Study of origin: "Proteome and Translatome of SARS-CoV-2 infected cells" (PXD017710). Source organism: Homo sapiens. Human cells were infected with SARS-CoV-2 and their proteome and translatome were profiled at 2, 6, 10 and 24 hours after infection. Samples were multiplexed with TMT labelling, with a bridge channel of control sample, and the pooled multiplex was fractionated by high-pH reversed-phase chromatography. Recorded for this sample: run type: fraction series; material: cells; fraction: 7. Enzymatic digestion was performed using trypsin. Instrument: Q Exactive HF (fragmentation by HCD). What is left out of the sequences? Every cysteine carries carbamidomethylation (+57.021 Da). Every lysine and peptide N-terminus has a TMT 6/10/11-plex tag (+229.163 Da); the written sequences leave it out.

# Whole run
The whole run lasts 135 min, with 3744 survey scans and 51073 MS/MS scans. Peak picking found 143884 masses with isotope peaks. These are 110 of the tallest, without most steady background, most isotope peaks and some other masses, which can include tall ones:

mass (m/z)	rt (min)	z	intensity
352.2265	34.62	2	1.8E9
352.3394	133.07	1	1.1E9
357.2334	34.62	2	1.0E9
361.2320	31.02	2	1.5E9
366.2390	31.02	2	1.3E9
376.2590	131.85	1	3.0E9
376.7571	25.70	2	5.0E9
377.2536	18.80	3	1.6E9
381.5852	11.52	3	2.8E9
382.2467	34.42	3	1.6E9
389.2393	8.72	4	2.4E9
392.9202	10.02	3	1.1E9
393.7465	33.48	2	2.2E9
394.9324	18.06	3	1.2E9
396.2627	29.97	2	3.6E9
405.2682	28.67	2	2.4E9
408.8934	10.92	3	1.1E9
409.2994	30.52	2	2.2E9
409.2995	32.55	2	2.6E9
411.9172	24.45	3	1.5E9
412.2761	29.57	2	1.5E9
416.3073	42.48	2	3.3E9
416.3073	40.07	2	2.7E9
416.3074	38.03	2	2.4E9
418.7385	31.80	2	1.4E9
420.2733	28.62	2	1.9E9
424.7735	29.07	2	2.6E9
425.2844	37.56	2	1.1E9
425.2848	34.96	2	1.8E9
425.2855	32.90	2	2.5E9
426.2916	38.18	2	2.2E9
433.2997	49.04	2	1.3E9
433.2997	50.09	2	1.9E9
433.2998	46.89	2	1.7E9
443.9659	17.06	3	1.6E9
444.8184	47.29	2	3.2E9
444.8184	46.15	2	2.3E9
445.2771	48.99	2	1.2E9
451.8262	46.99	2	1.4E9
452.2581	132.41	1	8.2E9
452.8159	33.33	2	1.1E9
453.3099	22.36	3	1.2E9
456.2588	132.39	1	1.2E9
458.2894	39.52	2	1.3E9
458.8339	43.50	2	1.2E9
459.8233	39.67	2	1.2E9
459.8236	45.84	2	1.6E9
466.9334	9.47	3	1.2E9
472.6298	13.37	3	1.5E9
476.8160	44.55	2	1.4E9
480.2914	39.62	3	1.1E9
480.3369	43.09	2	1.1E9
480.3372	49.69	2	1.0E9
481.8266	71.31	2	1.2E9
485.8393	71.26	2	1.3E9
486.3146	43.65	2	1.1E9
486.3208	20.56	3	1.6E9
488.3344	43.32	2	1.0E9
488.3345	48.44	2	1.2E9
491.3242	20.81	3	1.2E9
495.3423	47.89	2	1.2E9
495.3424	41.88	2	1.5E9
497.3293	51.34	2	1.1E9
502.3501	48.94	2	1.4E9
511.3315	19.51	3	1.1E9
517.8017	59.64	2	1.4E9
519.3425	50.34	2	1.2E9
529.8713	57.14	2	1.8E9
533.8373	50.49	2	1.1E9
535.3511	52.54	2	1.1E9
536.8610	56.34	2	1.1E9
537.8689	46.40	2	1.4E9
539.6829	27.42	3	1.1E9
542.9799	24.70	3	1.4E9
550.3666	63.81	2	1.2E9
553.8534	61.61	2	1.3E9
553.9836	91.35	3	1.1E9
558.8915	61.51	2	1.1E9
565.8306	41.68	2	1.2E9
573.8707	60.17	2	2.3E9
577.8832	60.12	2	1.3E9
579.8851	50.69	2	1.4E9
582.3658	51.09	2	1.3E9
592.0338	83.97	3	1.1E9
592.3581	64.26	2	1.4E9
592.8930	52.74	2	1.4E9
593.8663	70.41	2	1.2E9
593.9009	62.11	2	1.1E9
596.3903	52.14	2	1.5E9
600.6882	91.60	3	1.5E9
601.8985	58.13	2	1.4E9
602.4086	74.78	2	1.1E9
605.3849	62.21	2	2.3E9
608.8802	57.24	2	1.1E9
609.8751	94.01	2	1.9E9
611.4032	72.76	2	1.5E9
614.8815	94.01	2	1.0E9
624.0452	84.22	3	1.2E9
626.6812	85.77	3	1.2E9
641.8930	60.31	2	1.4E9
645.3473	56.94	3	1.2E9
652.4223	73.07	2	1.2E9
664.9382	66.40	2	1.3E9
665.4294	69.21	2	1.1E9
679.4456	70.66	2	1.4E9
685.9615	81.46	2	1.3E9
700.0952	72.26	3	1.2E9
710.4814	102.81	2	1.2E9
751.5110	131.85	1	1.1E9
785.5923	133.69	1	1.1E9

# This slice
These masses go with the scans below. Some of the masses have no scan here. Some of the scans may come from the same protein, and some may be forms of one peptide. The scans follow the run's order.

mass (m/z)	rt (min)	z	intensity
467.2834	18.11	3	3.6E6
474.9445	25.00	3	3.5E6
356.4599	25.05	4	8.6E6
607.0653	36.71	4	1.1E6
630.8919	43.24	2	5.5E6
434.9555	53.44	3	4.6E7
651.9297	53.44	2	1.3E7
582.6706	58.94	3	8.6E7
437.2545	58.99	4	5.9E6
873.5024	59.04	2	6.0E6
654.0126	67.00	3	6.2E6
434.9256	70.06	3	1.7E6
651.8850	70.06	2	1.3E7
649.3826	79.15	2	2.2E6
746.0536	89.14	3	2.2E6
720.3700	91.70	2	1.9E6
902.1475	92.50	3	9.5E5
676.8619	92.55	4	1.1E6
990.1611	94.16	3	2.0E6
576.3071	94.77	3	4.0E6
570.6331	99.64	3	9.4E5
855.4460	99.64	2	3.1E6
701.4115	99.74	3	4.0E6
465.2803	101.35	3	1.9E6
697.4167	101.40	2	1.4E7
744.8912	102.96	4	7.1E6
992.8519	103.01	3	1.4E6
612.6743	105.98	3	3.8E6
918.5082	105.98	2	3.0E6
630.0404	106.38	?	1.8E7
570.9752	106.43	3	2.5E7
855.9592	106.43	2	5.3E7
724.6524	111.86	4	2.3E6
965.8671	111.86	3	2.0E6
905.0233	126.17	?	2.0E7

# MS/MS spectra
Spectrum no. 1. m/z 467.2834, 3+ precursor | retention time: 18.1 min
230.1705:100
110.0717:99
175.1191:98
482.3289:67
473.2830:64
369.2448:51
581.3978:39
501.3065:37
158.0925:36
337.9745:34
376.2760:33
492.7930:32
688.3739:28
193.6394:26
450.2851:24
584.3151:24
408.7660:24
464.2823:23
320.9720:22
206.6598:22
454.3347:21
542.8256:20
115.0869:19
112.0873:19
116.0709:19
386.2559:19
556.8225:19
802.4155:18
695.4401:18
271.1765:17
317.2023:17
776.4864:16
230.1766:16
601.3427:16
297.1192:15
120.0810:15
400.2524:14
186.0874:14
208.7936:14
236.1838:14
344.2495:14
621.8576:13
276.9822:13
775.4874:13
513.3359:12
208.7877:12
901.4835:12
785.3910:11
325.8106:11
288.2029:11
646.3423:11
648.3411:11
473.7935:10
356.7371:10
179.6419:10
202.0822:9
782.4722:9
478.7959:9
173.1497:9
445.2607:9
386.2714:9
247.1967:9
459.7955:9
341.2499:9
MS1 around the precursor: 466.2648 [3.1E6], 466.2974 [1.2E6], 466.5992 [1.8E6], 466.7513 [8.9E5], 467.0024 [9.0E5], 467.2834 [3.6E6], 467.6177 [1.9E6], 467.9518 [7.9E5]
What each peak is: 112.09 is imm(R-NH3) | 158.09 is y1-NH3 | 175.12 is y1 | 186.09 is internal-QG | 193.64 is b1²⁺ | 202.08 is internal-NS | 230.17 is tag ion | 271.18 is y2-NH3 | 288.20 is y2 | 356.74 is b4²⁺ | 386.27 is b1 | 400.25 is b5²⁺ | 464.28 is b6²⁺ | 473.28 is y4 | 482.33 is b2-NH3 | 492.79 is b7²⁺ | 556.82 is b8²⁺ | 581.40 is b3-NH3 | 584.32 is y5-NH3 | 601.34 is y5 | 688.37 is y6 | 695.44 is b4-NH3 | 782.47 is b5-NH3 | 785.39 is y7-NH3 | 802.42 is y7 | 901.48 is y8
Suggested sequence: RLVNSQGQLR
P(correct): 99%

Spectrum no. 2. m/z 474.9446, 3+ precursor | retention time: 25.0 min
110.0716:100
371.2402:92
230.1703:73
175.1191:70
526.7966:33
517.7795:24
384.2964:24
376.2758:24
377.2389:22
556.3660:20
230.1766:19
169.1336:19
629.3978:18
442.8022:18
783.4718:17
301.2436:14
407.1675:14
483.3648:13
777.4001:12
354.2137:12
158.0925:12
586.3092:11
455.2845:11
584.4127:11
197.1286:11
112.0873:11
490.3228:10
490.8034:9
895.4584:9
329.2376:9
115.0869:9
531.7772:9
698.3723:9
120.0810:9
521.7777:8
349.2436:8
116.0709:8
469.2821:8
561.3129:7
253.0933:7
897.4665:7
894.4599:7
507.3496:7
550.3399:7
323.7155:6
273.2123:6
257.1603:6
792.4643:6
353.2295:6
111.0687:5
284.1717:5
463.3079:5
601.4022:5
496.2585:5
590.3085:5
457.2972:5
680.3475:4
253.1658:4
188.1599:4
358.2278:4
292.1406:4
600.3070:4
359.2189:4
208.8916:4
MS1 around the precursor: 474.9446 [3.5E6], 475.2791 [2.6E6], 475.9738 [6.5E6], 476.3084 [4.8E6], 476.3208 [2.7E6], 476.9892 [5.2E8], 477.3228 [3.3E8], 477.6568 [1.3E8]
What each peak is: 110.07 is imm(H) | 112.09 is imm(R-NH3) | 120.08 is imm(F) | 158.09 is y1-NH3 | 169.13 is internal-PV-CO | 175.12 is y1 | 197.13 is internal-PV | 230.17 is tag ion | 253.09 is internal-HD | 257.16 is y2-NH3 | 292.14 is internal-PGH | 323.72 is b3²⁺ | 349.24 is a1 | 353.23 is y3-H2O | 354.21 is y3-NH3 | 371.24 is y3 | 377.24 is b1 | 407.17 is internal-PGHD | 469.28 is b6²⁺ | 490.32 is b2 | 526.80 is b7²⁺ | 629.40 is b3-NH3 | 680.35 is y6 | 777.40 is y7 | 783.47 is b5-NH3
Suggested sequence: FLRPGHDPVR
P(correct): 99%

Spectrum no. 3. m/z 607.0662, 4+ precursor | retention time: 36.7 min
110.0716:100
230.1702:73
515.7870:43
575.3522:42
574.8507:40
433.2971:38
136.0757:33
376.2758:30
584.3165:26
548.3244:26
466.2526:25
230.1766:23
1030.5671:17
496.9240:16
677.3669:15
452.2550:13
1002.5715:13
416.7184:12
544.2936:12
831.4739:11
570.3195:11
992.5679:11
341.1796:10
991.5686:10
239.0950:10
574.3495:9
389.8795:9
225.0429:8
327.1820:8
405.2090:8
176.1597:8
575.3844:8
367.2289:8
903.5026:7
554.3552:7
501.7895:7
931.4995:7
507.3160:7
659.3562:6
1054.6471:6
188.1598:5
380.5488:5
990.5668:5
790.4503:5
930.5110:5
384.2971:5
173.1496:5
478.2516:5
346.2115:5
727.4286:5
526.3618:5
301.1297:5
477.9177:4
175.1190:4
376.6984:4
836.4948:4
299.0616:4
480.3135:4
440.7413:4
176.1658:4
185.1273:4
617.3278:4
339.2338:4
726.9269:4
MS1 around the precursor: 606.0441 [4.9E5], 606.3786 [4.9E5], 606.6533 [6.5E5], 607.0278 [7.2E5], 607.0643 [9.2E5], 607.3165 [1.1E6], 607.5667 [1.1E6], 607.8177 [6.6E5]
What each peak is: 110.07 is imm(H) | 136.08 is imm(Y) | 230.17 is tag ion | 301.13 is internal-HY | 376.28 is y1 | 389.88 is b8³⁺ | 416.72 is b5²⁺ | 433.30 is y2 | 466.25 is b6²⁺ | 477.92 is b10³⁺ | 478.25 is b10³⁺ isotope | 496.92 is b11³⁺ | 515.79 is b7²⁺ | 548.32 is y3 | 584.32 is b8²⁺ | 659.36 is y4-H2O | 677.37 is y4 | 790.45 is y5 | 903.50 is a6 | 930.51 is y7-CH4SO | 931.50 is b6 | 1002.57 is a7 | 1030.57 is b7
Suggested sequence: RGQTCVVHYTGM[Oxidation]LEDGK
P(correct): 99%

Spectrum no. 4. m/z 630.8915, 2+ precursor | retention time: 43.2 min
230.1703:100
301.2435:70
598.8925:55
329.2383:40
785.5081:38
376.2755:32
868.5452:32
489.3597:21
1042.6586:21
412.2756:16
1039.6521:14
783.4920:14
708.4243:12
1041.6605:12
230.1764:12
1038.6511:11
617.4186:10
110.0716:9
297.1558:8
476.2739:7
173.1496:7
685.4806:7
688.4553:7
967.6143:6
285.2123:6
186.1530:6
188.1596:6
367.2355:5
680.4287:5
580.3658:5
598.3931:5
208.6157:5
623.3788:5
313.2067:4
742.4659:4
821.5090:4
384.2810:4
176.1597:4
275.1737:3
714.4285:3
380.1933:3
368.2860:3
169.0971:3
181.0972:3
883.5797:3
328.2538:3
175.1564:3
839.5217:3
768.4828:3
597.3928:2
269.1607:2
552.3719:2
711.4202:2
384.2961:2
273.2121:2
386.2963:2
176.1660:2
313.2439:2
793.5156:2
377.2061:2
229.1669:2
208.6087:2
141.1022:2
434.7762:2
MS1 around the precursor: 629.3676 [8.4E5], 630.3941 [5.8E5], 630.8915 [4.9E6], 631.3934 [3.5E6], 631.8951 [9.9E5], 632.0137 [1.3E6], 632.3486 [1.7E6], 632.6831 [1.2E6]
What each peak is: 230.17 is tag ion | 297.16 is internal-PAQ | 301.24 is a1 | 329.24 is b1 | 376.28 is y1 | 412.28 is b2-CH4SO | 476.27 is b2 | 489.36 is y2 | 580.37 is b4-CH4SO | 598.89 is precursor-CH4SO²⁺ | 617.42 is y3 | 688.46 is y4 | 708.42 is b5-CH4SO | 768.48 is y5-NH3 | 785.51 is y5 | 821.51 is b6-CH4SO | 868.55 is y6-CH4SO
Suggested sequence: VM[Oxidation]PAQLK
P(correct): 99%

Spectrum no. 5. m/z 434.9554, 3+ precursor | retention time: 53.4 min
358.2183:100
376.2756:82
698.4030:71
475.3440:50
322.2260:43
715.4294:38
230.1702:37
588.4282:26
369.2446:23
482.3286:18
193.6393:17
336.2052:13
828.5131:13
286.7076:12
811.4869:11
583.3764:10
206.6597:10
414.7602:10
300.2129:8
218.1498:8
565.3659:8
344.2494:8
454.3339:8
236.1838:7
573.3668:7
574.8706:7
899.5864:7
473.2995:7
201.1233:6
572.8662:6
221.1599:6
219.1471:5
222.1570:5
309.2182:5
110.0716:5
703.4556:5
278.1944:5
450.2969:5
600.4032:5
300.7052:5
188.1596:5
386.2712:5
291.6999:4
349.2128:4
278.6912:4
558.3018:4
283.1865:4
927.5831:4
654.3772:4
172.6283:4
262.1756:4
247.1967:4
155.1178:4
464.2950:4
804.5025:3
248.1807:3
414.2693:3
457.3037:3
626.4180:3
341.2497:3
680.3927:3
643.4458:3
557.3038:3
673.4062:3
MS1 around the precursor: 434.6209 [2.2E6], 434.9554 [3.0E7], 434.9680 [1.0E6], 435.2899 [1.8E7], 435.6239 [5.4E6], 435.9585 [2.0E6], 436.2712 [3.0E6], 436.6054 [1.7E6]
What each peak is: 193.64 is b1²⁺ | 230.17 is tag ion | 291.70 is b3-H2O²⁺ | 300.71 is b3²⁺ | 349.21 is b4-H2O²⁺ | 358.22 is b4²⁺ | 376.28 is y1 | 386.27 is b1 | 414.76 is b5²⁺ | 464.30 is b6²⁺ | 475.34 is y2 | 482.33 is b2-NH3 | 583.38 is b3-NH3 | 588.43 is y3 | 600.40 is b3 | 698.40 is b4-NH3 | 703.46 is y4 | 715.43 is b4 | 804.50 is y5 | 811.49 is b5-NH3 | 828.51 is b5 | 899.59 is a6 | 927.58 is b6
Suggested sequence: RLTDLVK
P(correct): 99%

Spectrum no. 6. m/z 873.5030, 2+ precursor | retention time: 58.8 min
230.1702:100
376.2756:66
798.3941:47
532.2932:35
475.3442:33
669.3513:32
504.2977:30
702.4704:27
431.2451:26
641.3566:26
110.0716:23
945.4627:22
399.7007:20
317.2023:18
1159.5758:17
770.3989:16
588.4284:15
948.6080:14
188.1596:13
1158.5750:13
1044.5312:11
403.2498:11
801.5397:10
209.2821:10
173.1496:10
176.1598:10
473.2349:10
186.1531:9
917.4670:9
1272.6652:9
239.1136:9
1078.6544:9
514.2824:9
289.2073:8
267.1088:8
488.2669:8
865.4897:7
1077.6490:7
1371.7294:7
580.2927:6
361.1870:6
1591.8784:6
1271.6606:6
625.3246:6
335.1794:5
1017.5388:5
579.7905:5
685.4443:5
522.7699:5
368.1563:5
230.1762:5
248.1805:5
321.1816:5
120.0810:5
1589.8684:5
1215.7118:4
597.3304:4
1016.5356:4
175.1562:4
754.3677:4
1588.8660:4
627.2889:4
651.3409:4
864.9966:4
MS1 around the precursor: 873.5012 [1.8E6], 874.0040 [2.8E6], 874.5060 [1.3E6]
What each peak is: 110.07 is imm(H) | 120.08 is imm(F) | 230.17 is tag ion | 239.11 is internal-TH | 267.11 is internal-HE | 289.21 is a1 | 317.20 is b1 | 361.19 is internal-FVN | 368.16 is internal-THE | 376.28 is y1 | 399.70 is b5²⁺ | 403.25 is a2 | 431.25 is b2 | 473.23 is b6²⁺ | 475.34 is y2 | 504.30 is a3 | 514.28 is b3-H2O | 522.77 is b7²⁺ | 532.29 is b3 | 579.79 is b8²⁺ | 580.29 is b8²⁺ isotope | 588.43 is y3 | 641.36 is a4 | 651.34 is b4-H2O | 669.35 is b4 | 685.44 is y4-NH3 | 702.47 is y4 | 770.40 is a5 | 798.39 is b5 | 801.54 is y5 | 917.47 is a6 | 945.46 is b6 | 948.61 is y6 | 1016.54 is a7 | 1017.54 is a7 isotope | 1044.53 is b7 | 1077.65 is y7 | 1078.65 is y7 isotope | 1158.58 is b8 | 1159.58 is b8 isotope | 1271.66 is b9
Suggested sequence: SNTHEFVNLVK
P(correct): 99%

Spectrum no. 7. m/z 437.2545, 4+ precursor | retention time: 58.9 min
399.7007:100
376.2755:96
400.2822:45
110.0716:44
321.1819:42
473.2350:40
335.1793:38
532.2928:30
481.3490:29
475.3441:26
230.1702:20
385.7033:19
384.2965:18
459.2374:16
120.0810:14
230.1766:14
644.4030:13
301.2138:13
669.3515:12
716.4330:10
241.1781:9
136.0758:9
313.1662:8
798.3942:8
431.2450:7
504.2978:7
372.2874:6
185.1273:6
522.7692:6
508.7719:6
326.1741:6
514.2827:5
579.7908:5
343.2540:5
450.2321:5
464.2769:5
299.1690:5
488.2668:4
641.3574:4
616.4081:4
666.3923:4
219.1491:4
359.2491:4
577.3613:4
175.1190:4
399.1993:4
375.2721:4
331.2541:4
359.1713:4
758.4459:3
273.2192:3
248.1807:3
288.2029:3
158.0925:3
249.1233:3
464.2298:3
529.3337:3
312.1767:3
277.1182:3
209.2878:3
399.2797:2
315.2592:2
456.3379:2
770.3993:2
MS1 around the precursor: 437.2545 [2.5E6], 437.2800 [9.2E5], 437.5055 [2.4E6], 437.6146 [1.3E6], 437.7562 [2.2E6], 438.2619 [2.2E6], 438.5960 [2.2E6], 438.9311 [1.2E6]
Same neutral mass as scan 6, at another charge and at about the same time. Recurring here: scan 6's b4, b5, b5²⁺, b6²⁺, b7²⁺, b8²⁺, y1 and y2.
What each peak is: 110.07 is imm(H) | 120.08 is imm(F) | 230.17 is tag ion | 249.12 is internal-EF-CO | 277.12 is internal-EF | 326.17 is b4-H2O²⁺ | 335.18 is b4²⁺ | 359.25 is y1-NH3 | 376.28 is y1 | 399.70 is b5²⁺ | 431.25 is b2 | 464.23 is b6-H2O²⁺ | 473.24 is b6²⁺ | 475.34 is y2 | 504.30 is a3 | 514.28 is b3-H2O | 522.77 is b7²⁺ | 532.29 is b3 | 579.79 is b8²⁺ | 641.36 is a4 | 669.35 is b4 | 770.40 is a5 | 798.39 is b5
Suggested sequence: SNTHEFVNLVK
P(correct): 99%

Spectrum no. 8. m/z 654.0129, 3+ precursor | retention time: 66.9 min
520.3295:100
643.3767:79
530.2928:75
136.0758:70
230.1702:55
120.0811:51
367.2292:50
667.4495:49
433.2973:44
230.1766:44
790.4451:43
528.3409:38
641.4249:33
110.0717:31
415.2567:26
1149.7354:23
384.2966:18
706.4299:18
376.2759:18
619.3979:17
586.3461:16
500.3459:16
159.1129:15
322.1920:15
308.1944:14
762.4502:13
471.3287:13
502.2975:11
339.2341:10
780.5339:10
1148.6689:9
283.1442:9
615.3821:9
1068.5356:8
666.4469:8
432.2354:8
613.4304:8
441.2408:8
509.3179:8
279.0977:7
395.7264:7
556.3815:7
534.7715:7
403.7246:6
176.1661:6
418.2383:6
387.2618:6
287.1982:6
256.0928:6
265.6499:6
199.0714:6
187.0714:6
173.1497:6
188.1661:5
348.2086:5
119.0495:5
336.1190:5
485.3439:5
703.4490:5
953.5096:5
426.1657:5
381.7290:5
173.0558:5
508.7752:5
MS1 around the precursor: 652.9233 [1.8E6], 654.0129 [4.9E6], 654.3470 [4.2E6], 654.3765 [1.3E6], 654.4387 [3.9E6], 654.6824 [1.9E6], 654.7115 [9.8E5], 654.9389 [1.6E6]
What each peak is: 110.07 is imm(H) | 120.08 is imm(F) | 136.08 is imm(Y) | 173.06 is internal-DG | 187.07 is internal-GE | 230.17 is tag ion | 265.65 is b2²⁺ | 279.10 is internal-YD | 322.19 is b3²⁺ | 336.12 is internal-YDG | 339.23 is a1 | 367.23 is b1 | 376.28 is y1 | 395.73 is b4²⁺ | 418.24 is y6²⁺ | 426.17 is internal-FYD | 433.30 is y2 | 502.30 is a2 | 520.33 is y3 | 530.29 is b2 | 534.77 is b6²⁺ | 615.38 is a3 | 619.40 is y4 | 643.38 is b3 | 706.43 is y5 | 762.45 is a4 | 790.45 is b4 | 953.51 is b5 | 1068.54 is b6
Suggested sequence: HYLFYDGESVSGK
P(correct): 99%

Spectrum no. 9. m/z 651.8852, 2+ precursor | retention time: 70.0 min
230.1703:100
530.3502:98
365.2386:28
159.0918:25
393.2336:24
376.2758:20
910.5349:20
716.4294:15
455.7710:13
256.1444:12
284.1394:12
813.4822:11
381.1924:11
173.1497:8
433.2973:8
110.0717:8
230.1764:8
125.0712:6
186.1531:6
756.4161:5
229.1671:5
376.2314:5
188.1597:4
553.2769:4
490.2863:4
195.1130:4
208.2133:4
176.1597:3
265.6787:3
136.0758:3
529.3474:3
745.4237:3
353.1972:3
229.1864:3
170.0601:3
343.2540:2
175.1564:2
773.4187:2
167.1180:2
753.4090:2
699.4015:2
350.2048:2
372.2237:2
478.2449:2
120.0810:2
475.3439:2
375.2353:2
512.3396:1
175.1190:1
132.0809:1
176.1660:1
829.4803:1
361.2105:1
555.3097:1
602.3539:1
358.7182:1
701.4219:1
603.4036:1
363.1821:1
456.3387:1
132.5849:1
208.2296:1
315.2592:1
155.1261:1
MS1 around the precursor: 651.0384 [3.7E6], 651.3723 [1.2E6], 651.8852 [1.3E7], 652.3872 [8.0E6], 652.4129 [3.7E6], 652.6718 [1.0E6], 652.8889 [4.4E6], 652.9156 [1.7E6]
What each peak is: 136.08 is imm(Y) | 159.09 is imm(W) | 167.12 is internal-PP-CO | 195.11 is internal-PP | 230.17 is tag ion | 256.14 is internal-PW-CO | 284.14 is internal-PW | 350.20 is y4-NH3²⁺ | 358.72 is y4²⁺ | 365.24 is a1 | 376.28 is y1 | 381.19 is internal-PPW | 393.23 is b1 | 433.30 is y2 | 455.77 is y6²⁺ | 478.24 is internal-PPWP | 490.29 is b2 | 512.34 is y3-H2O | 530.35 is y3 | 699.40 is y4-NH3 | 716.43 is y4 | 745.42 is a4 | 773.42 is b4 | 813.48 is y5 | 910.53 is y6
Suggested sequence: YPPWPGK
P(correct): 99%

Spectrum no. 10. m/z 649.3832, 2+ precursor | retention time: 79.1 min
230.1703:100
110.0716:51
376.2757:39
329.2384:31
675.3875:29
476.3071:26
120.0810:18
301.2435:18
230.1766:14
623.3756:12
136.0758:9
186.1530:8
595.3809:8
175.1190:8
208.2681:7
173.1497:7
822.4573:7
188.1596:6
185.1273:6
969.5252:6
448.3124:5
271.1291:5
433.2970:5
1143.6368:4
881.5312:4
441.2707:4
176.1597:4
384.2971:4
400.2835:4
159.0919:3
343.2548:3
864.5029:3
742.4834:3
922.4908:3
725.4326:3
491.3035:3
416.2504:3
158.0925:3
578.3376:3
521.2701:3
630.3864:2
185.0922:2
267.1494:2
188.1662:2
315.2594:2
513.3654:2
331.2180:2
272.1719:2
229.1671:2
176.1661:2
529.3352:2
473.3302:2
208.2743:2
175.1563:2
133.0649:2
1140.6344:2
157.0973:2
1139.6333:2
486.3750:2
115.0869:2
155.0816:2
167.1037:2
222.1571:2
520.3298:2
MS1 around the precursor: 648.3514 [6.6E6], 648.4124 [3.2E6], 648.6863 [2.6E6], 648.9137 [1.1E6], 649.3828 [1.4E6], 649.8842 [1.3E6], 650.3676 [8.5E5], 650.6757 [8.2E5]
What each peak is: 120.08 is imm(F) | 230.17 is tag ion | 301.24 is a1 | 329.24 is b1 | 376.28 is y1 | 448.31 is a2 | 476.31 is b2 | 491.30 is y2 | 578.34 is y3 | 595.38 is a3 | 623.38 is b3 | 675.39 is y4 | 822.46 is y5 | 922.49 is b6 | 969.53 is y6
Suggested sequence: VFFPSDK
P(correct): 99%

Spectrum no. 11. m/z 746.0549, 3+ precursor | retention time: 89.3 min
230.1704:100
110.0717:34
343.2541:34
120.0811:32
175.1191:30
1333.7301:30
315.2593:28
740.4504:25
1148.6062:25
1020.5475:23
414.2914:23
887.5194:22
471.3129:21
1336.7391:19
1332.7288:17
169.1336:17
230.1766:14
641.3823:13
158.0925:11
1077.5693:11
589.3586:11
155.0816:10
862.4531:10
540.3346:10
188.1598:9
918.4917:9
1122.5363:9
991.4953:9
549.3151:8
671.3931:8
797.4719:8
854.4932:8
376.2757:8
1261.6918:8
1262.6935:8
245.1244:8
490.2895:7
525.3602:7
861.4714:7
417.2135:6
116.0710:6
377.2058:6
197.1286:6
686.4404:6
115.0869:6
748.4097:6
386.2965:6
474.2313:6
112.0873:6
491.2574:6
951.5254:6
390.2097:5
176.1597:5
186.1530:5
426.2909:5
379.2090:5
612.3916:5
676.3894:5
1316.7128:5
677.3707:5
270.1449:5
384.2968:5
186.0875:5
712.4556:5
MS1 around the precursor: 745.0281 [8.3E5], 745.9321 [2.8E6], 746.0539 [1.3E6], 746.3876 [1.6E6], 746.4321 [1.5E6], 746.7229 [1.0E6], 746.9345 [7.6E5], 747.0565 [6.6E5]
What each peak is: 112.09 is imm(R-NH3) | 120.08 is imm(F) | 158.09 is y1-NH3 | 175.12 is y1 | 230.17 is tag ion | 377.21 is b1 | 379.21 is y3 | 426.29 is b2-CH4SO | 490.29 is b2 | 525.36 is b3-CH4SO | 549.32 is y5 | 589.36 is b3 | 612.39 is b4-CH4SO | 676.39 is b4 | 677.37 is y6 | 748.41 is y7 | 797.47 is b6-CH4SO | 854.49 is b7-CH4SO | 861.47 is b6 | 862.45 is y8 | 918.49 is b7 | 991.50 is y9 | 1122.54 is y10
Suggested sequence: M[Oxidation]LVSGQGPVMENAQGLGFR
P(correct): 99%

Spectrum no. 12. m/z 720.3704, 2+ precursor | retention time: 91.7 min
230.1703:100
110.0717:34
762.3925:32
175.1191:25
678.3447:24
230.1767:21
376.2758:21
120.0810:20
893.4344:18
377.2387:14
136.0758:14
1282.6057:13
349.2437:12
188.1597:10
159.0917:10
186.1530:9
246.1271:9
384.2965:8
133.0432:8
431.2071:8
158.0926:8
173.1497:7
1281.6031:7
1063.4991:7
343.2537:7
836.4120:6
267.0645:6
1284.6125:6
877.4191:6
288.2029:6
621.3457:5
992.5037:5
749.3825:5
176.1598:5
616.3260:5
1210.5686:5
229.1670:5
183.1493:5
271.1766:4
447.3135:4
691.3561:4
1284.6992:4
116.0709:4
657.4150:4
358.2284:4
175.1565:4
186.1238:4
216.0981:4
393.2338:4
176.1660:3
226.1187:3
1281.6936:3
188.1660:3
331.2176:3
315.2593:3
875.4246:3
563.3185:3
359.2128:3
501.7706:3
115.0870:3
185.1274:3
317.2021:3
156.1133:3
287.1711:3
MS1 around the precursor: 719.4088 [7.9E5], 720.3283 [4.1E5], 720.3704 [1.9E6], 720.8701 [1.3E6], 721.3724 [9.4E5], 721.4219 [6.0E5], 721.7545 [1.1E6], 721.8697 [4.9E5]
What each peak is: 120.08 is imm(F) | 133.04 is imm(C(cam)) | 158.09 is y1-NH3 | 159.09 is imm(W) | 175.12 is y1 | 216.10 is internal-ASG | 230.17 is tag ion | 271.18 is y2-NH3 | 288.20 is y2 | 349.24 is a1 | 377.24 is b1 | 431.21 is y3-NH3 | 563.32 is b2 | 678.34 is b3 | 691.36 is y6 | 749.38 is b4 | 762.39 is y7 | 836.41 is b5 | 875.42 is b6-H2O | 877.42 is y8 | 893.43 is b6 | 992.50 is b7 | 1063.50 is y9
Suggested sequence: FWDASGVCLR
P(correct): 99%

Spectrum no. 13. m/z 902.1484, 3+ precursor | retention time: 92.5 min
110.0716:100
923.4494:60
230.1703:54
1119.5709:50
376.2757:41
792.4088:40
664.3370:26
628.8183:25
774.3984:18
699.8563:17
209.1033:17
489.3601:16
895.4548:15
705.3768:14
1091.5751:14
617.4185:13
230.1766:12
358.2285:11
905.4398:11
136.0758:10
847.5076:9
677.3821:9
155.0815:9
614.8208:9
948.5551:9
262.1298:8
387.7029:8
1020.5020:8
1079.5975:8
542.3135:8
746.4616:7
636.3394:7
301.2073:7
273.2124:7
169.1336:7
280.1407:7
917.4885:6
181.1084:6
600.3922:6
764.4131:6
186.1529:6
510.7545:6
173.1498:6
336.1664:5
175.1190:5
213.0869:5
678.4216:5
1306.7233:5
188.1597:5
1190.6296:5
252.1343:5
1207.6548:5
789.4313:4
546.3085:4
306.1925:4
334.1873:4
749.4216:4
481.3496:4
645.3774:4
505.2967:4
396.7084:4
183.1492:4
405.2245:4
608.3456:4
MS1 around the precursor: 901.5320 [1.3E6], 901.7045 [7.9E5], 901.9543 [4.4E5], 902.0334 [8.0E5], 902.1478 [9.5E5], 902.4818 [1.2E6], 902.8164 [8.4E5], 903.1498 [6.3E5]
What each peak is: 110.07 is imm(H) | 136.08 is imm(Y) | 155.08 is internal-GP | 181.11 is internal-HA-CO | 209.10 is internal-HA | 230.17 is tag ion | 273.21 is a1 | 280.14 is internal-HAA | 301.21 is b1 | 334.19 is internal-PVH | 358.23 is b2 | 376.28 is y1 | 405.22 is internal-PVHA | 489.36 is y2 | 542.31 is b4 | 600.39 is y3-NH3 | 617.42 is y3 | 628.82 is b10²⁺ | 664.34 is b11²⁺ | 677.38 is a5 | 699.86 is b12²⁺ | 705.38 is b5 | 746.46 is y4 | 764.41 is a6 | 774.40 is b6-H2O | 792.41 is b6 | 847.51 is y5 | 895.45 is a7 | 905.44 is b7-H2O | 923.45 is b7 | 948.56 is y6 | 1020.50 is b8 | 1079.60 is y7 | 1091.58 is a9 | 1119.57 is b9 | 1190.63 is y8-NH3 | 1207.65 is y8 | 1306.72 is y9
Suggested sequence: AGPSYSMPVHAAVQMTTEQLK
P(correct): 99%

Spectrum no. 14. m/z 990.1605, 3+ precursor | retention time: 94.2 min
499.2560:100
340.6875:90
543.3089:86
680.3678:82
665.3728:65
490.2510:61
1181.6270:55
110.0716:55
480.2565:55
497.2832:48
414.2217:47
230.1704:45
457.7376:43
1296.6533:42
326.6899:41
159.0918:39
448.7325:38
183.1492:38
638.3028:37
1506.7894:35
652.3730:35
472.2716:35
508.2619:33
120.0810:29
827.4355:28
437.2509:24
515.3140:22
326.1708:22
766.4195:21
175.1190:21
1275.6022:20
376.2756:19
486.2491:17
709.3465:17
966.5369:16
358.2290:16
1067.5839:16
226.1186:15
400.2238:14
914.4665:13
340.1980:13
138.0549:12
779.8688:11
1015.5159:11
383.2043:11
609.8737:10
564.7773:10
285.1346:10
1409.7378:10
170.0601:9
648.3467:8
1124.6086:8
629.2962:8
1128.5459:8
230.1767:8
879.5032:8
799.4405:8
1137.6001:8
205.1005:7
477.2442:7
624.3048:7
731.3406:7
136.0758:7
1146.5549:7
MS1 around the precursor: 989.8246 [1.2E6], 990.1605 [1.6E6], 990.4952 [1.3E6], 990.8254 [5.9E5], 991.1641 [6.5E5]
What each peak is: 110.07 is imm(H) | 120.08 is imm(F) | 159.09 is imm(W) | 175.12 is y1 | 226.12 is internal-PQ | 230.17 is tag ion | 285.13 is internal-HF | 326.17 is internal-PID | 340.69 is b4²⁺ | 358.23 is b1 | 383.20 is y3-NH3 | 414.22 is b5²⁺ | 448.73 is b6-H2O²⁺ | 457.74 is b6²⁺ | 472.27 is b2 | 480.26 is y4-NH3 | 497.28 is y4 | 499.26 is b7-H2O²⁺ | 508.26 is b7²⁺ | 515.31 is a3 | 543.31 is b3 | 564.78 is b8-H2O²⁺ | 629.30 is b9-H2O²⁺ | 638.30 is b9²⁺ | 648.35 is y6-NH3 | 652.37 is a4 | 665.37 is y6 | 680.37 is b4 | 731.34 is b10²⁺ | 766.42 is y7 | 779.87 is b11²⁺ | 799.44 is a5 | 827.44 is b5 | 879.50 is y8 | 914.47 is b6 | 966.54 is y9 | 1015.52 is b7 | 1067.58 is y10 | 1124.61 is y11 | 1128.55 is b8-H2O | 1146.55 is b8 | 1181.63 is y12 | 1275.60 is b9 | 1296.65 is y13 | 1409.74 is y14 | 1506.79 is y15
Suggested sequence: QNAHFSTMEWPIDGGTSLTPAPPQR as its M+1 isotope
P(correct): 99%

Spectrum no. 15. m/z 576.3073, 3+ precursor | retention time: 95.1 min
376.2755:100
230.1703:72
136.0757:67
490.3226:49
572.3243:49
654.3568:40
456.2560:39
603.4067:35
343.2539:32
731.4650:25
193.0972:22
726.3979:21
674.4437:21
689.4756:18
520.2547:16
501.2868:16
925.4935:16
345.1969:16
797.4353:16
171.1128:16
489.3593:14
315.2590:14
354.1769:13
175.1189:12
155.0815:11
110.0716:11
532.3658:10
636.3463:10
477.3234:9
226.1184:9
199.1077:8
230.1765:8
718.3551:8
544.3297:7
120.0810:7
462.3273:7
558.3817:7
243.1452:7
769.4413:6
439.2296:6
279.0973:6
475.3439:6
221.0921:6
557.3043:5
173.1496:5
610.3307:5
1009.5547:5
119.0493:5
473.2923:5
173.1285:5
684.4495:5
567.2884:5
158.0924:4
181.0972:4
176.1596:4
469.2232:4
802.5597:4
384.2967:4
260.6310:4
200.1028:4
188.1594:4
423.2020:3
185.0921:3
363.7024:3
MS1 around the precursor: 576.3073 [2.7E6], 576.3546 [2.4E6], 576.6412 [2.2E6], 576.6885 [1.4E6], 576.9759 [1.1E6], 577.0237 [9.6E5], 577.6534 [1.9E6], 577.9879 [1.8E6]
What each peak is: 120.08 is imm(F) | 136.08 is imm(Y) | 158.09 is y1-NH3 | 175.12 is y1 | 230.17 is tag ion | 260.63 is y4²⁺ | 315.26 is a1 | 343.25 is b1 | 423.20 is y3 | 456.26 is y4-CH4SO | 462.33 is a2 | 490.32 is b2 | 520.25 is y4 | 557.30 is y5-CH4SO | 603.41 is b3 | 654.36 is y6-CH4SO | 674.44 is b4 | 718.36 is y6 | 731.47 is b5 | 1009.55 is b7
Suggested sequence: LFLAGYDPTPTM[Oxidation]R
P(correct): 99%

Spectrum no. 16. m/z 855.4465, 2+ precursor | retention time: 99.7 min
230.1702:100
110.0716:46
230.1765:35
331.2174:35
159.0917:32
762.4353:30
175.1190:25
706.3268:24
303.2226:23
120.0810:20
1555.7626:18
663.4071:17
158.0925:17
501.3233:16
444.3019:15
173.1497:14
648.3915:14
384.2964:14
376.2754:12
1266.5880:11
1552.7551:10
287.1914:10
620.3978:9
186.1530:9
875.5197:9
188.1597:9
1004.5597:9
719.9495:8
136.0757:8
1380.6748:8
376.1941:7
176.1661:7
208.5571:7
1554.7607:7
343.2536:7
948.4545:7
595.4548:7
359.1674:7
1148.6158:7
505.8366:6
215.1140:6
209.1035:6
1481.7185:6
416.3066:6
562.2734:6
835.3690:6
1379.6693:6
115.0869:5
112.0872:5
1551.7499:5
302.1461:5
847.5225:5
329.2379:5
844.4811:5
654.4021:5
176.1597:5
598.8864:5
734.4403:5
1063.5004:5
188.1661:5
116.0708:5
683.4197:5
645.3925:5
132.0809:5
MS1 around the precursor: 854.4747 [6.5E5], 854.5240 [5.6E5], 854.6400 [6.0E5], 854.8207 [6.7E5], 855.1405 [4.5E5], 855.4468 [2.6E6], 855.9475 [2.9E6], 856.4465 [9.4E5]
What each peak is: 112.09 is imm(R-NH3) | 120.08 is imm(F) | 158.09 is y1-NH3 | 159.09 is imm(W) | 175.12 is y1 | 215.11 is y2-NH3 | 230.17 is tag ion | 302.15 is y3-NH3 | 303.22 is a1 | 331.22 is b1 | 359.17 is y4-NH3 | 376.19 is y4 | 416.31 is a2 | 444.30 is b2 | 501.32 is b3 | 562.27 is y5 | 620.40 is a4 | 648.39 is b4 | 706.33 is y7 | 734.44 is a5 | 762.44 is b5 | 835.37 is y8 | 847.52 is a6 | 875.52 is b6 | 948.45 is y9 | 1004.56 is b7 | 1148.62 is b9 | 1266.59 is y12 | 1379.67 is y13 | 1380.67 is y13 isotope
Suggested sequence: TLGFNLESGWGSGR
P(correct): 99%

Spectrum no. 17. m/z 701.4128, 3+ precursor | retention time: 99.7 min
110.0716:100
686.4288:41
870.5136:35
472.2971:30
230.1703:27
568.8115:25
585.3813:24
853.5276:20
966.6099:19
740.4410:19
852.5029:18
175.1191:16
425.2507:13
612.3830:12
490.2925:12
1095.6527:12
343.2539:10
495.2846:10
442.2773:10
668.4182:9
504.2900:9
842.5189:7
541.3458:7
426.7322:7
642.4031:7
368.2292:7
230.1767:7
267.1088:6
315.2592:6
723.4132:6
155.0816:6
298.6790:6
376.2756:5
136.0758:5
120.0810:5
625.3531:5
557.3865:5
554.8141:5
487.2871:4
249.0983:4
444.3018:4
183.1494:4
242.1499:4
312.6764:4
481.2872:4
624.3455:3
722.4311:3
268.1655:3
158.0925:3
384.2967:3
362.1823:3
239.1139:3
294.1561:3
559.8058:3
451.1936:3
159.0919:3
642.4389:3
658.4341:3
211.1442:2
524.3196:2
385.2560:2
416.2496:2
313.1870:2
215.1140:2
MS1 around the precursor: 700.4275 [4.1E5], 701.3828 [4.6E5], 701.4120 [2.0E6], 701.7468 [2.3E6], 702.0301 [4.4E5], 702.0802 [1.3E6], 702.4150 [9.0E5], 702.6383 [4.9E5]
What each peak is: 110.07 is imm(H) | 155.08 is internal-GP | 158.09 is y1-NH3 | 175.12 is y1 | 183.15 is internal-PL-CO | 211.14 is internal-PL | 230.17 is tag ion | 239.11 is internal-HE-CO | 242.15 is internal-IQ | 249.10 is internal-HE-H2O | 267.11 is internal-HE | 268.17 is internal-GPL | 313.19 is internal-IQA | 315.26 is a1 | 343.25 is b1 | 368.23 is y3-NH3 | 385.26 is y3 | 425.25 is y4-NH3 | 442.28 is y4 | 444.30 is a2 | 451.19 is internal-PSHE | 472.30 is b2 | 495.28 is b7-H2O²⁺ | 504.29 is b7²⁺ | 524.32 is y5-NH3 | 541.35 is y5 | 557.39 is a3 | 559.81 is b8-H2O²⁺ | 568.81 is b8²⁺ | 585.38 is b3 | 612.38 is y6 | 625.35 is b9²⁺ | 658.43 is a4 | 668.42 is b4-H2O | 686.43 is b4 | 723.41 is y7-NH3 | 740.44 is y7 | 842.52 is a6 | 852.50 is b6-H2O | 853.53 is y8 | 870.51 is b6 | 966.61 is y9 | 1095.65 is y10
Suggested sequence: IEITPSHELIQAVGPLR
P(correct): 99%

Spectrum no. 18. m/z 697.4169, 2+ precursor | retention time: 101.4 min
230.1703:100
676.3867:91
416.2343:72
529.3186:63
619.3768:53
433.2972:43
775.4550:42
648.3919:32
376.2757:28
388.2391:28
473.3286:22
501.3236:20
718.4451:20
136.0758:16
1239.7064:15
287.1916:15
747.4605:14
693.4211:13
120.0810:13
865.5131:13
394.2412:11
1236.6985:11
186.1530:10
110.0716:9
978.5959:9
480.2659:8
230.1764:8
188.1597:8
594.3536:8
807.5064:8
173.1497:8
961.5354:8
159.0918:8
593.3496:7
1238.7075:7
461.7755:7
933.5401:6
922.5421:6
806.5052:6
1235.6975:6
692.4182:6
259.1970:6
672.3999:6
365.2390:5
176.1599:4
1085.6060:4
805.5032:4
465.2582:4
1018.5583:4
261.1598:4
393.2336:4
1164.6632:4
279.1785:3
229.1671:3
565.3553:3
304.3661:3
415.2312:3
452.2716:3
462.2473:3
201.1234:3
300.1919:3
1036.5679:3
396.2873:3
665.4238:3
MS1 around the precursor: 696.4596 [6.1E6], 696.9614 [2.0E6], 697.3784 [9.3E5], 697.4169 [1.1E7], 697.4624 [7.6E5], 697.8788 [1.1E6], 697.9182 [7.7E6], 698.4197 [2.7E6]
What each peak is: 120.08 is imm(F) | 159.09 is imm(W) | 230.17 is tag ion | 259.20 is a1 | 261.16 is internal-LF | 287.19 is b1 | 376.28 is y1 | 388.24 is a2 | 416.23 is b2 | 433.30 is y2 | 501.32 is a3 | 529.32 is b3 | 619.38 is y3 | 648.39 is a4 | 676.39 is b4 | 718.45 is y4 | 747.46 is a5 | 775.46 is b5 | 865.51 is y5 | 933.54 is a6 | 961.54 is b6 | 978.60 is y6 | 1018.56 is b7
Suggested sequence: GELFVWGK
P(correct): 99%

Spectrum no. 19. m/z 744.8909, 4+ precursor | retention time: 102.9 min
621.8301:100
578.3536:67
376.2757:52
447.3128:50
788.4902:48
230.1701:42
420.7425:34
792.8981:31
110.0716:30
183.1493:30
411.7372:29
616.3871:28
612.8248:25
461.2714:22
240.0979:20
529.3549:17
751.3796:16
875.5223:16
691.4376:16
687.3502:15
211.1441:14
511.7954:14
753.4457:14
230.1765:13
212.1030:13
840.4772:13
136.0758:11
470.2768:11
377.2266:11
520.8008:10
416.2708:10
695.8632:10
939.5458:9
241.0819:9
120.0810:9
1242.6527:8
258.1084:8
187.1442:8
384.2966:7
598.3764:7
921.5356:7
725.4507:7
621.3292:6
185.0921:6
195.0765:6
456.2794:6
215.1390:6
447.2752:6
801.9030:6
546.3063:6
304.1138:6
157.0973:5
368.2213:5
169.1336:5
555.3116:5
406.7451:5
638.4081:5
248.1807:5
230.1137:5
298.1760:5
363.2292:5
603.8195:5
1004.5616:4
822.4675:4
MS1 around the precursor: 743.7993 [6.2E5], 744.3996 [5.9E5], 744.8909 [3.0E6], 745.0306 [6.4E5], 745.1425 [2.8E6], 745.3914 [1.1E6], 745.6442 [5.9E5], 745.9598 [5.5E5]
What each peak is: 110.07 is imm(H) | 157.10 is internal-SP-CO | 183.15 is internal-PI-CO | 185.09 is internal-SP | 187.14 is internal-TI-CO | 211.14 is internal-PI | 212.10 is internal-QT-H2O | 215.14 is internal-TI | 230.11 is internal-QT | 230.17 is tag ion | 240.10 is internal-EQ-H2O | 258.11 is internal-EQ | 298.18 is internal-SPI | 304.11 is internal-TSD | 368.22 is b5-H2O²⁺ | 376.28 is y1 | 377.23 is b5²⁺ | 411.74 is b6-H2O²⁺ | 416.27 is b2 | 420.74 is b6²⁺ | 447.31 is y2 | 461.27 is b7-H2O²⁺ | 470.28 is b7²⁺ | 511.80 is b8-H2O²⁺ | 520.80 is b8²⁺ | 529.35 is b3 | 555.31 is b9-H2O²⁺ | 578.35 is y3 | 598.38 is b4-H2O | 612.82 is b10-H2O²⁺ | 616.39 is b4 | 621.83 is b10²⁺ | 687.35 is b11²⁺ | 691.44 is y4 | 725.45 is a5 | 751.38 is b12²⁺ | 753.45 is b5 | 788.49 is y5 | 792.90 is b13-H2O²⁺ | 801.90 is b13²⁺ | 822.47 is b6-H2O | 840.48 is b6 | 875.52 is y6 | 921.54 is b7-H2O | 939.55 is b7 | 1004.56 is y7 | 1242.65 is b10
Suggested sequence: SVISHSVTSDMQTIEQESPIMAK
P(correct): 99%

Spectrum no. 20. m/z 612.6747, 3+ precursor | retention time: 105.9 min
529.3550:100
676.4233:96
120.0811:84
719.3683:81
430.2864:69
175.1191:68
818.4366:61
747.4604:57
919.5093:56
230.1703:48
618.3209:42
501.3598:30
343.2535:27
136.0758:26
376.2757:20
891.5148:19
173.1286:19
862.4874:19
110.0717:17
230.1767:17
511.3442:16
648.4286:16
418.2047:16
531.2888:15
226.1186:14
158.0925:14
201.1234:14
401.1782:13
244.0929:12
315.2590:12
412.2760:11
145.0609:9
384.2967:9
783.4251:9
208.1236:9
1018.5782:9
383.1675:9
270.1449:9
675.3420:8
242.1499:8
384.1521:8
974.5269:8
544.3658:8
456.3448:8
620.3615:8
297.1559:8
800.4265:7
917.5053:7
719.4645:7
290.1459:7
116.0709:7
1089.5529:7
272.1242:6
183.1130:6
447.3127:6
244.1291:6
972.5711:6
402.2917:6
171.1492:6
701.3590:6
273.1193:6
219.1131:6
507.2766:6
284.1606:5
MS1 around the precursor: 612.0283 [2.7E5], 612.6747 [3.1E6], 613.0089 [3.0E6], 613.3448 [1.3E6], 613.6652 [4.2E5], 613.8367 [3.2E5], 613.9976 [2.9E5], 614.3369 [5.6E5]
What each peak is: 120.08 is imm(F) | 158.09 is y1-NH3 | 173.13 is internal-VT-CO | 175.12 is y1 | 183.11 is internal-VT-H2O | 201.12 is internal-VT | 219.11 is internal-FA | 230.17 is tag ion | 242.15 is internal-IQ | 244.09 is internal-QD | 272.12 is internal-N[Deamidated]GV | 273.12 is y2-NH3 | 290.15 is y2 | 315.26 is a1 | 343.25 is b1 | 401.18 is y3-NH3 | 402.29 is a2 | 412.28 is b2-H2O | 418.20 is y3 | 430.29 is b2 | 501.36 is a3 | 511.34 is b3-H2O | 529.36 is b3 | 531.29 is y4 | 618.32 is y5 | 648.43 is a4 | 676.42 is b4 | 701.36 is y6-H2O | 719.37 is y6 | 719.46 is a5 | 747.46 is b5 | 800.43 is y7-H2O | 818.44 is y7 | 862.49 is b6 | 891.51 is a7 | 917.51 is y8 | 919.51 is b7 | 974.53 is y9 | 1018.58 is b8 | 1089.55 is y10
Suggested sequence: LSVFAN[Deamidated]GVVTSIQDR
P(correct): 99%

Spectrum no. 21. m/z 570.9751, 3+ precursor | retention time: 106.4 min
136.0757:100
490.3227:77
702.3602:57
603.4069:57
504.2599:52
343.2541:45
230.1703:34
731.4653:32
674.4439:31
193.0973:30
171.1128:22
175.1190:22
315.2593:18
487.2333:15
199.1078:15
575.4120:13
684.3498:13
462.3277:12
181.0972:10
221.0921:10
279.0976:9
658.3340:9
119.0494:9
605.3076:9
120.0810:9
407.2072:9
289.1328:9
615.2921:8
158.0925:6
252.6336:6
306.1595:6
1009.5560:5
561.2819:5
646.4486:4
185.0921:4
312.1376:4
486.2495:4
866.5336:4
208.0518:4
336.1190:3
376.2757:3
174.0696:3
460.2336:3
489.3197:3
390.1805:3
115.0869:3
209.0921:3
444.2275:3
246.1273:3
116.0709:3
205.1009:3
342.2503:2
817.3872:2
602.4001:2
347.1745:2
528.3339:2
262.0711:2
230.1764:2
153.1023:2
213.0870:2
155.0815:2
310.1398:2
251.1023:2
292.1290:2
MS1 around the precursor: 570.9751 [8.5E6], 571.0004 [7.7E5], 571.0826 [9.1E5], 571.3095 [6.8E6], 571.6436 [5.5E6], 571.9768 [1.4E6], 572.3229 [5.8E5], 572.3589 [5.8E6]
Relative to scan 15, this peptide measures about 16.00 Da lighter. Recurring here: that scan's b1, b2, b3, b4, b5, b7 and y1. Shifted by that mass, divided by the ion's charge: scan 15's y3 to 407.21, y4 to 504.26, y4²⁺ to 252.63, y6 to 702.36.
What each peak is: 120.08 is imm(F) | 136.08 is imm(Y) | 158.09 is y1-NH3 | 171.11 is internal-PT-CO | 175.12 is y1 | 181.10 is internal-PT-H2O | 185.09 is internal-DP-CO | 193.10 is internal-GY-CO | 199.11 is internal-PT | 213.09 is internal-DP | 221.09 is internal-GY | 230.17 is tag ion | 251.10 is internal-YD-CO | 252.63 is y4²⁺ | 279.10 is internal-YD | 289.13 is y2-NH3 | 292.13 is internal-AGY | 306.16 is y2 | 315.26 is a1 | 336.12 is internal-GYD | 343.25 is b1 | 390.18 is y3-NH3 | 407.21 is y3 | 462.33 is a2 | 486.25 is y4-H2O | 487.23 is y4-NH3 | 490.32 is b2 | 504.26 is y4 | 575.41 is a3 | 603.41 is b3 | 605.31 is y5 | 646.45 is a4 | 674.44 is b4 | 684.35 is y6-H2O | 702.36 is y6 | 731.47 is b5 | 817.39 is y7 | 1009.56 is b7
Suggested sequence: LFLAGYDPTPTMR
P(correct): 99%

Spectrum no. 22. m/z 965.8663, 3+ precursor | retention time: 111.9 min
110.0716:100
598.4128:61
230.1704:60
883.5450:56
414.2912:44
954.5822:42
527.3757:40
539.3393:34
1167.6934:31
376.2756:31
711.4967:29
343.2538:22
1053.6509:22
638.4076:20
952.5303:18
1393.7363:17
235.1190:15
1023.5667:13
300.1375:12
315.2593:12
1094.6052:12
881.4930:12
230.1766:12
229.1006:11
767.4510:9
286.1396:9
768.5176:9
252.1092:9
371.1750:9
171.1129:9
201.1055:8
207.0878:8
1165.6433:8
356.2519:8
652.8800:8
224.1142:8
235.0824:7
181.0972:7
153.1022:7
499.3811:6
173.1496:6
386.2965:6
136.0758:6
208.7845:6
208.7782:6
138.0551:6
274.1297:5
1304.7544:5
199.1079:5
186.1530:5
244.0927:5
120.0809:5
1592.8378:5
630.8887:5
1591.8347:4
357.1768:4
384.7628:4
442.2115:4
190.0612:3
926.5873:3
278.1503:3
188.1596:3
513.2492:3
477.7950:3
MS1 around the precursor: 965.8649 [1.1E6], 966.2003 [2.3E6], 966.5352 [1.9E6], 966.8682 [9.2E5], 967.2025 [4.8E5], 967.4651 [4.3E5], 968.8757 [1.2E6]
What each peak is: 110.07 is imm(H) | 136.08 is imm(Y) | 171.11 is internal-LG | 181.10 is internal-PT-H2O | 199.11 is internal-PT | 201.11 is internal-PM-CO | 224.11 is internal-NH-CO | 229.10 is internal-PM | 230.17 is tag ion | 235.12 is internal-HP | 244.09 is internal-NE | 252.11 is internal-NH | 286.14 is internal-LGD | 300.14 is internal-PMA | 315.26 is a1 | 343.25 is b1 | 357.18 is internal-ALGD | 371.18 is internal-PMAA | 376.28 is y1 | 386.30 is a2 | 414.29 is b2 | 442.21 is internal-PMAAA | 499.38 is a3 | 513.25 is internal-PMAAAA | 527.38 is b3 | 539.34 is y2 | 598.41 is b4 | 638.41 is y3 | 652.88 is b11²⁺ | 711.50 is b5 | 767.45 is y4 | 768.52 is b6 | 881.49 is y5 | 883.55 is b7 | 926.59 is a8 | 952.53 is y6 | 954.58 is b8 | 1023.57 is y7 | 1053.65 is b9 | 1094.61 is y8 | 1165.64 is y9 | 1167.69 is b10 | 1304.75 is b11 | 1393.74 is y11 | 1591.83 is y13 | 1592.84 is y13 isotope
Suggested sequence: LAIALGDAVNHPTPMAAAANEVYK
P(correct): 99%

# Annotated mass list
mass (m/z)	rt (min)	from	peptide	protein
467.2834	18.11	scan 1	RLVNSQGQLR	HDHD5
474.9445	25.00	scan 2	FLRPGHDPVR	LLGL2
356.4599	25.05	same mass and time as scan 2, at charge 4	FLRPGHDPVR	LLGL2
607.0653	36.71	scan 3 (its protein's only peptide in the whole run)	RGQTCVVHYTGM[Oxidation]LEDGK	FKBP1A (rests on one peptide)
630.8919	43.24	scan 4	VM[Oxidation]PAQLK	PSMD1
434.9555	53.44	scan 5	RLTDLVK	VPS26A
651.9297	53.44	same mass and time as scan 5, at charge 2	RLTDLVK	VPS26A
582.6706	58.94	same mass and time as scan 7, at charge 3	SNTHEFVNLVK	VPS26A
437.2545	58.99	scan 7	SNTHEFVNLVK	VPS26A
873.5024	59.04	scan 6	SNTHEFVNLVK	VPS26A
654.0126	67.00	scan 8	HYLFYDGESVSGK	VPS26A
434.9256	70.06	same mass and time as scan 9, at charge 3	YPPWPGK	GLYR1
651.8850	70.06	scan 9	YPPWPGK	GLYR1
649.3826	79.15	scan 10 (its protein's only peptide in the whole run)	VFFPSDK	TEFM (rests on one peptide)
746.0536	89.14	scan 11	M[Oxidation]LVSGQGPVMENAQGLGFR	HDHD5
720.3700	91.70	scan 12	FWDASGVCLR	LLGL2
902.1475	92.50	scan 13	AGPSYSMPVHAAVQMTTEQLK	HLTF
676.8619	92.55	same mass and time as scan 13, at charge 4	AGPSYSMPVHAAVQMTTEQLK	HLTF
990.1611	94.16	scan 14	QNAHFSTMEWPIDGGTSLTPAPPQR as its M+1 isotope	LLGL2
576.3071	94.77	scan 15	LFLAGYDPTPTM[Oxidation]R	VPS26A
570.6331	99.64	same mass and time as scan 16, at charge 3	TLGFNLESGWGSGR	HLTF
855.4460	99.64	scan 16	TLGFNLESGWGSGR	HLTF
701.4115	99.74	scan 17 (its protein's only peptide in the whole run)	IEITPSHELIQAVGPLR	NFATC2 (rests on one peptide)
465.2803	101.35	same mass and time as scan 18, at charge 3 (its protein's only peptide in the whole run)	GELFVWGK	RCC1L (rests on one peptide)
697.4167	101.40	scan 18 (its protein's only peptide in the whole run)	GELFVWGK	RCC1L (rests on one peptide)
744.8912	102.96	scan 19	SVISHSVTSDMQTIEQESPIMAK	ARFGAP3
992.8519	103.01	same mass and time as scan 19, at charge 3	SVISHSVTSDMQTIEQESPIMAK	ARFGAP3
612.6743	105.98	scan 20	LSVFAN[Deamidated]GVVTSIQDR	ARFGAP3
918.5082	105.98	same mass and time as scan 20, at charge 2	LSVFAN[Deamidated]GVVTSIQDR	ARFGAP3
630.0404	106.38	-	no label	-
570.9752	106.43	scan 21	LFLAGYDPTPTMR	VPS26A
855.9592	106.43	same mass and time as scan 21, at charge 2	LFLAGYDPTPTMR	VPS26A
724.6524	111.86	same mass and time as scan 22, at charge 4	LAIALGDAVNHPTPMAAAANEVYK	GLYR1
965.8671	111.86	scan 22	LAIALGDAVNHPTPMAAAANEVYK	GLYR1
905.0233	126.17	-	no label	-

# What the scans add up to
- Scans 1 and 11: 2 peptides of Haloacid dehalogenase-like hydrolase domain-containing 5 (HDHD5, Q9BXW7). These scans cover residues 73-82 and 134-152 of its 423 residues.
- Scans 2, 12 and 14: 3 peptides of LLGL scribble cell polarity complex component 2 (LLGL2, Q6P1M3). These scans cover residues 4-13, 411-435 and 449-458 of its 1020 residues.
- Scans 5, 6, 7, 8, 15 and 21: 4 peptides of Vacuolar protein sorting-associated protein 26A (VPS26A, O75436). These scans cover residues 39-51, 83-93, 139-145 and 250-262 of its 327 residues.
- Scans 9 and 22: 2 peptides of Cytokine-like nuclear factor N-PAC (GLYR1, Q49A26). These scans cover residues 19-25 and 509-532 of its 553 residues.
- Scans 13 and 16: 2 peptides of Helicase-like transcription factor (HLTF, Q14527). These scans cover residues 177-211 of its 1009 residues.
- Scans 19 and 20: 2 peptides of ADP-ribosylation factor GTPase-activating protein 3 (ARFGAP3, Q9NP61). These scans cover residues 314-336 and 499-513 of its 516 residues.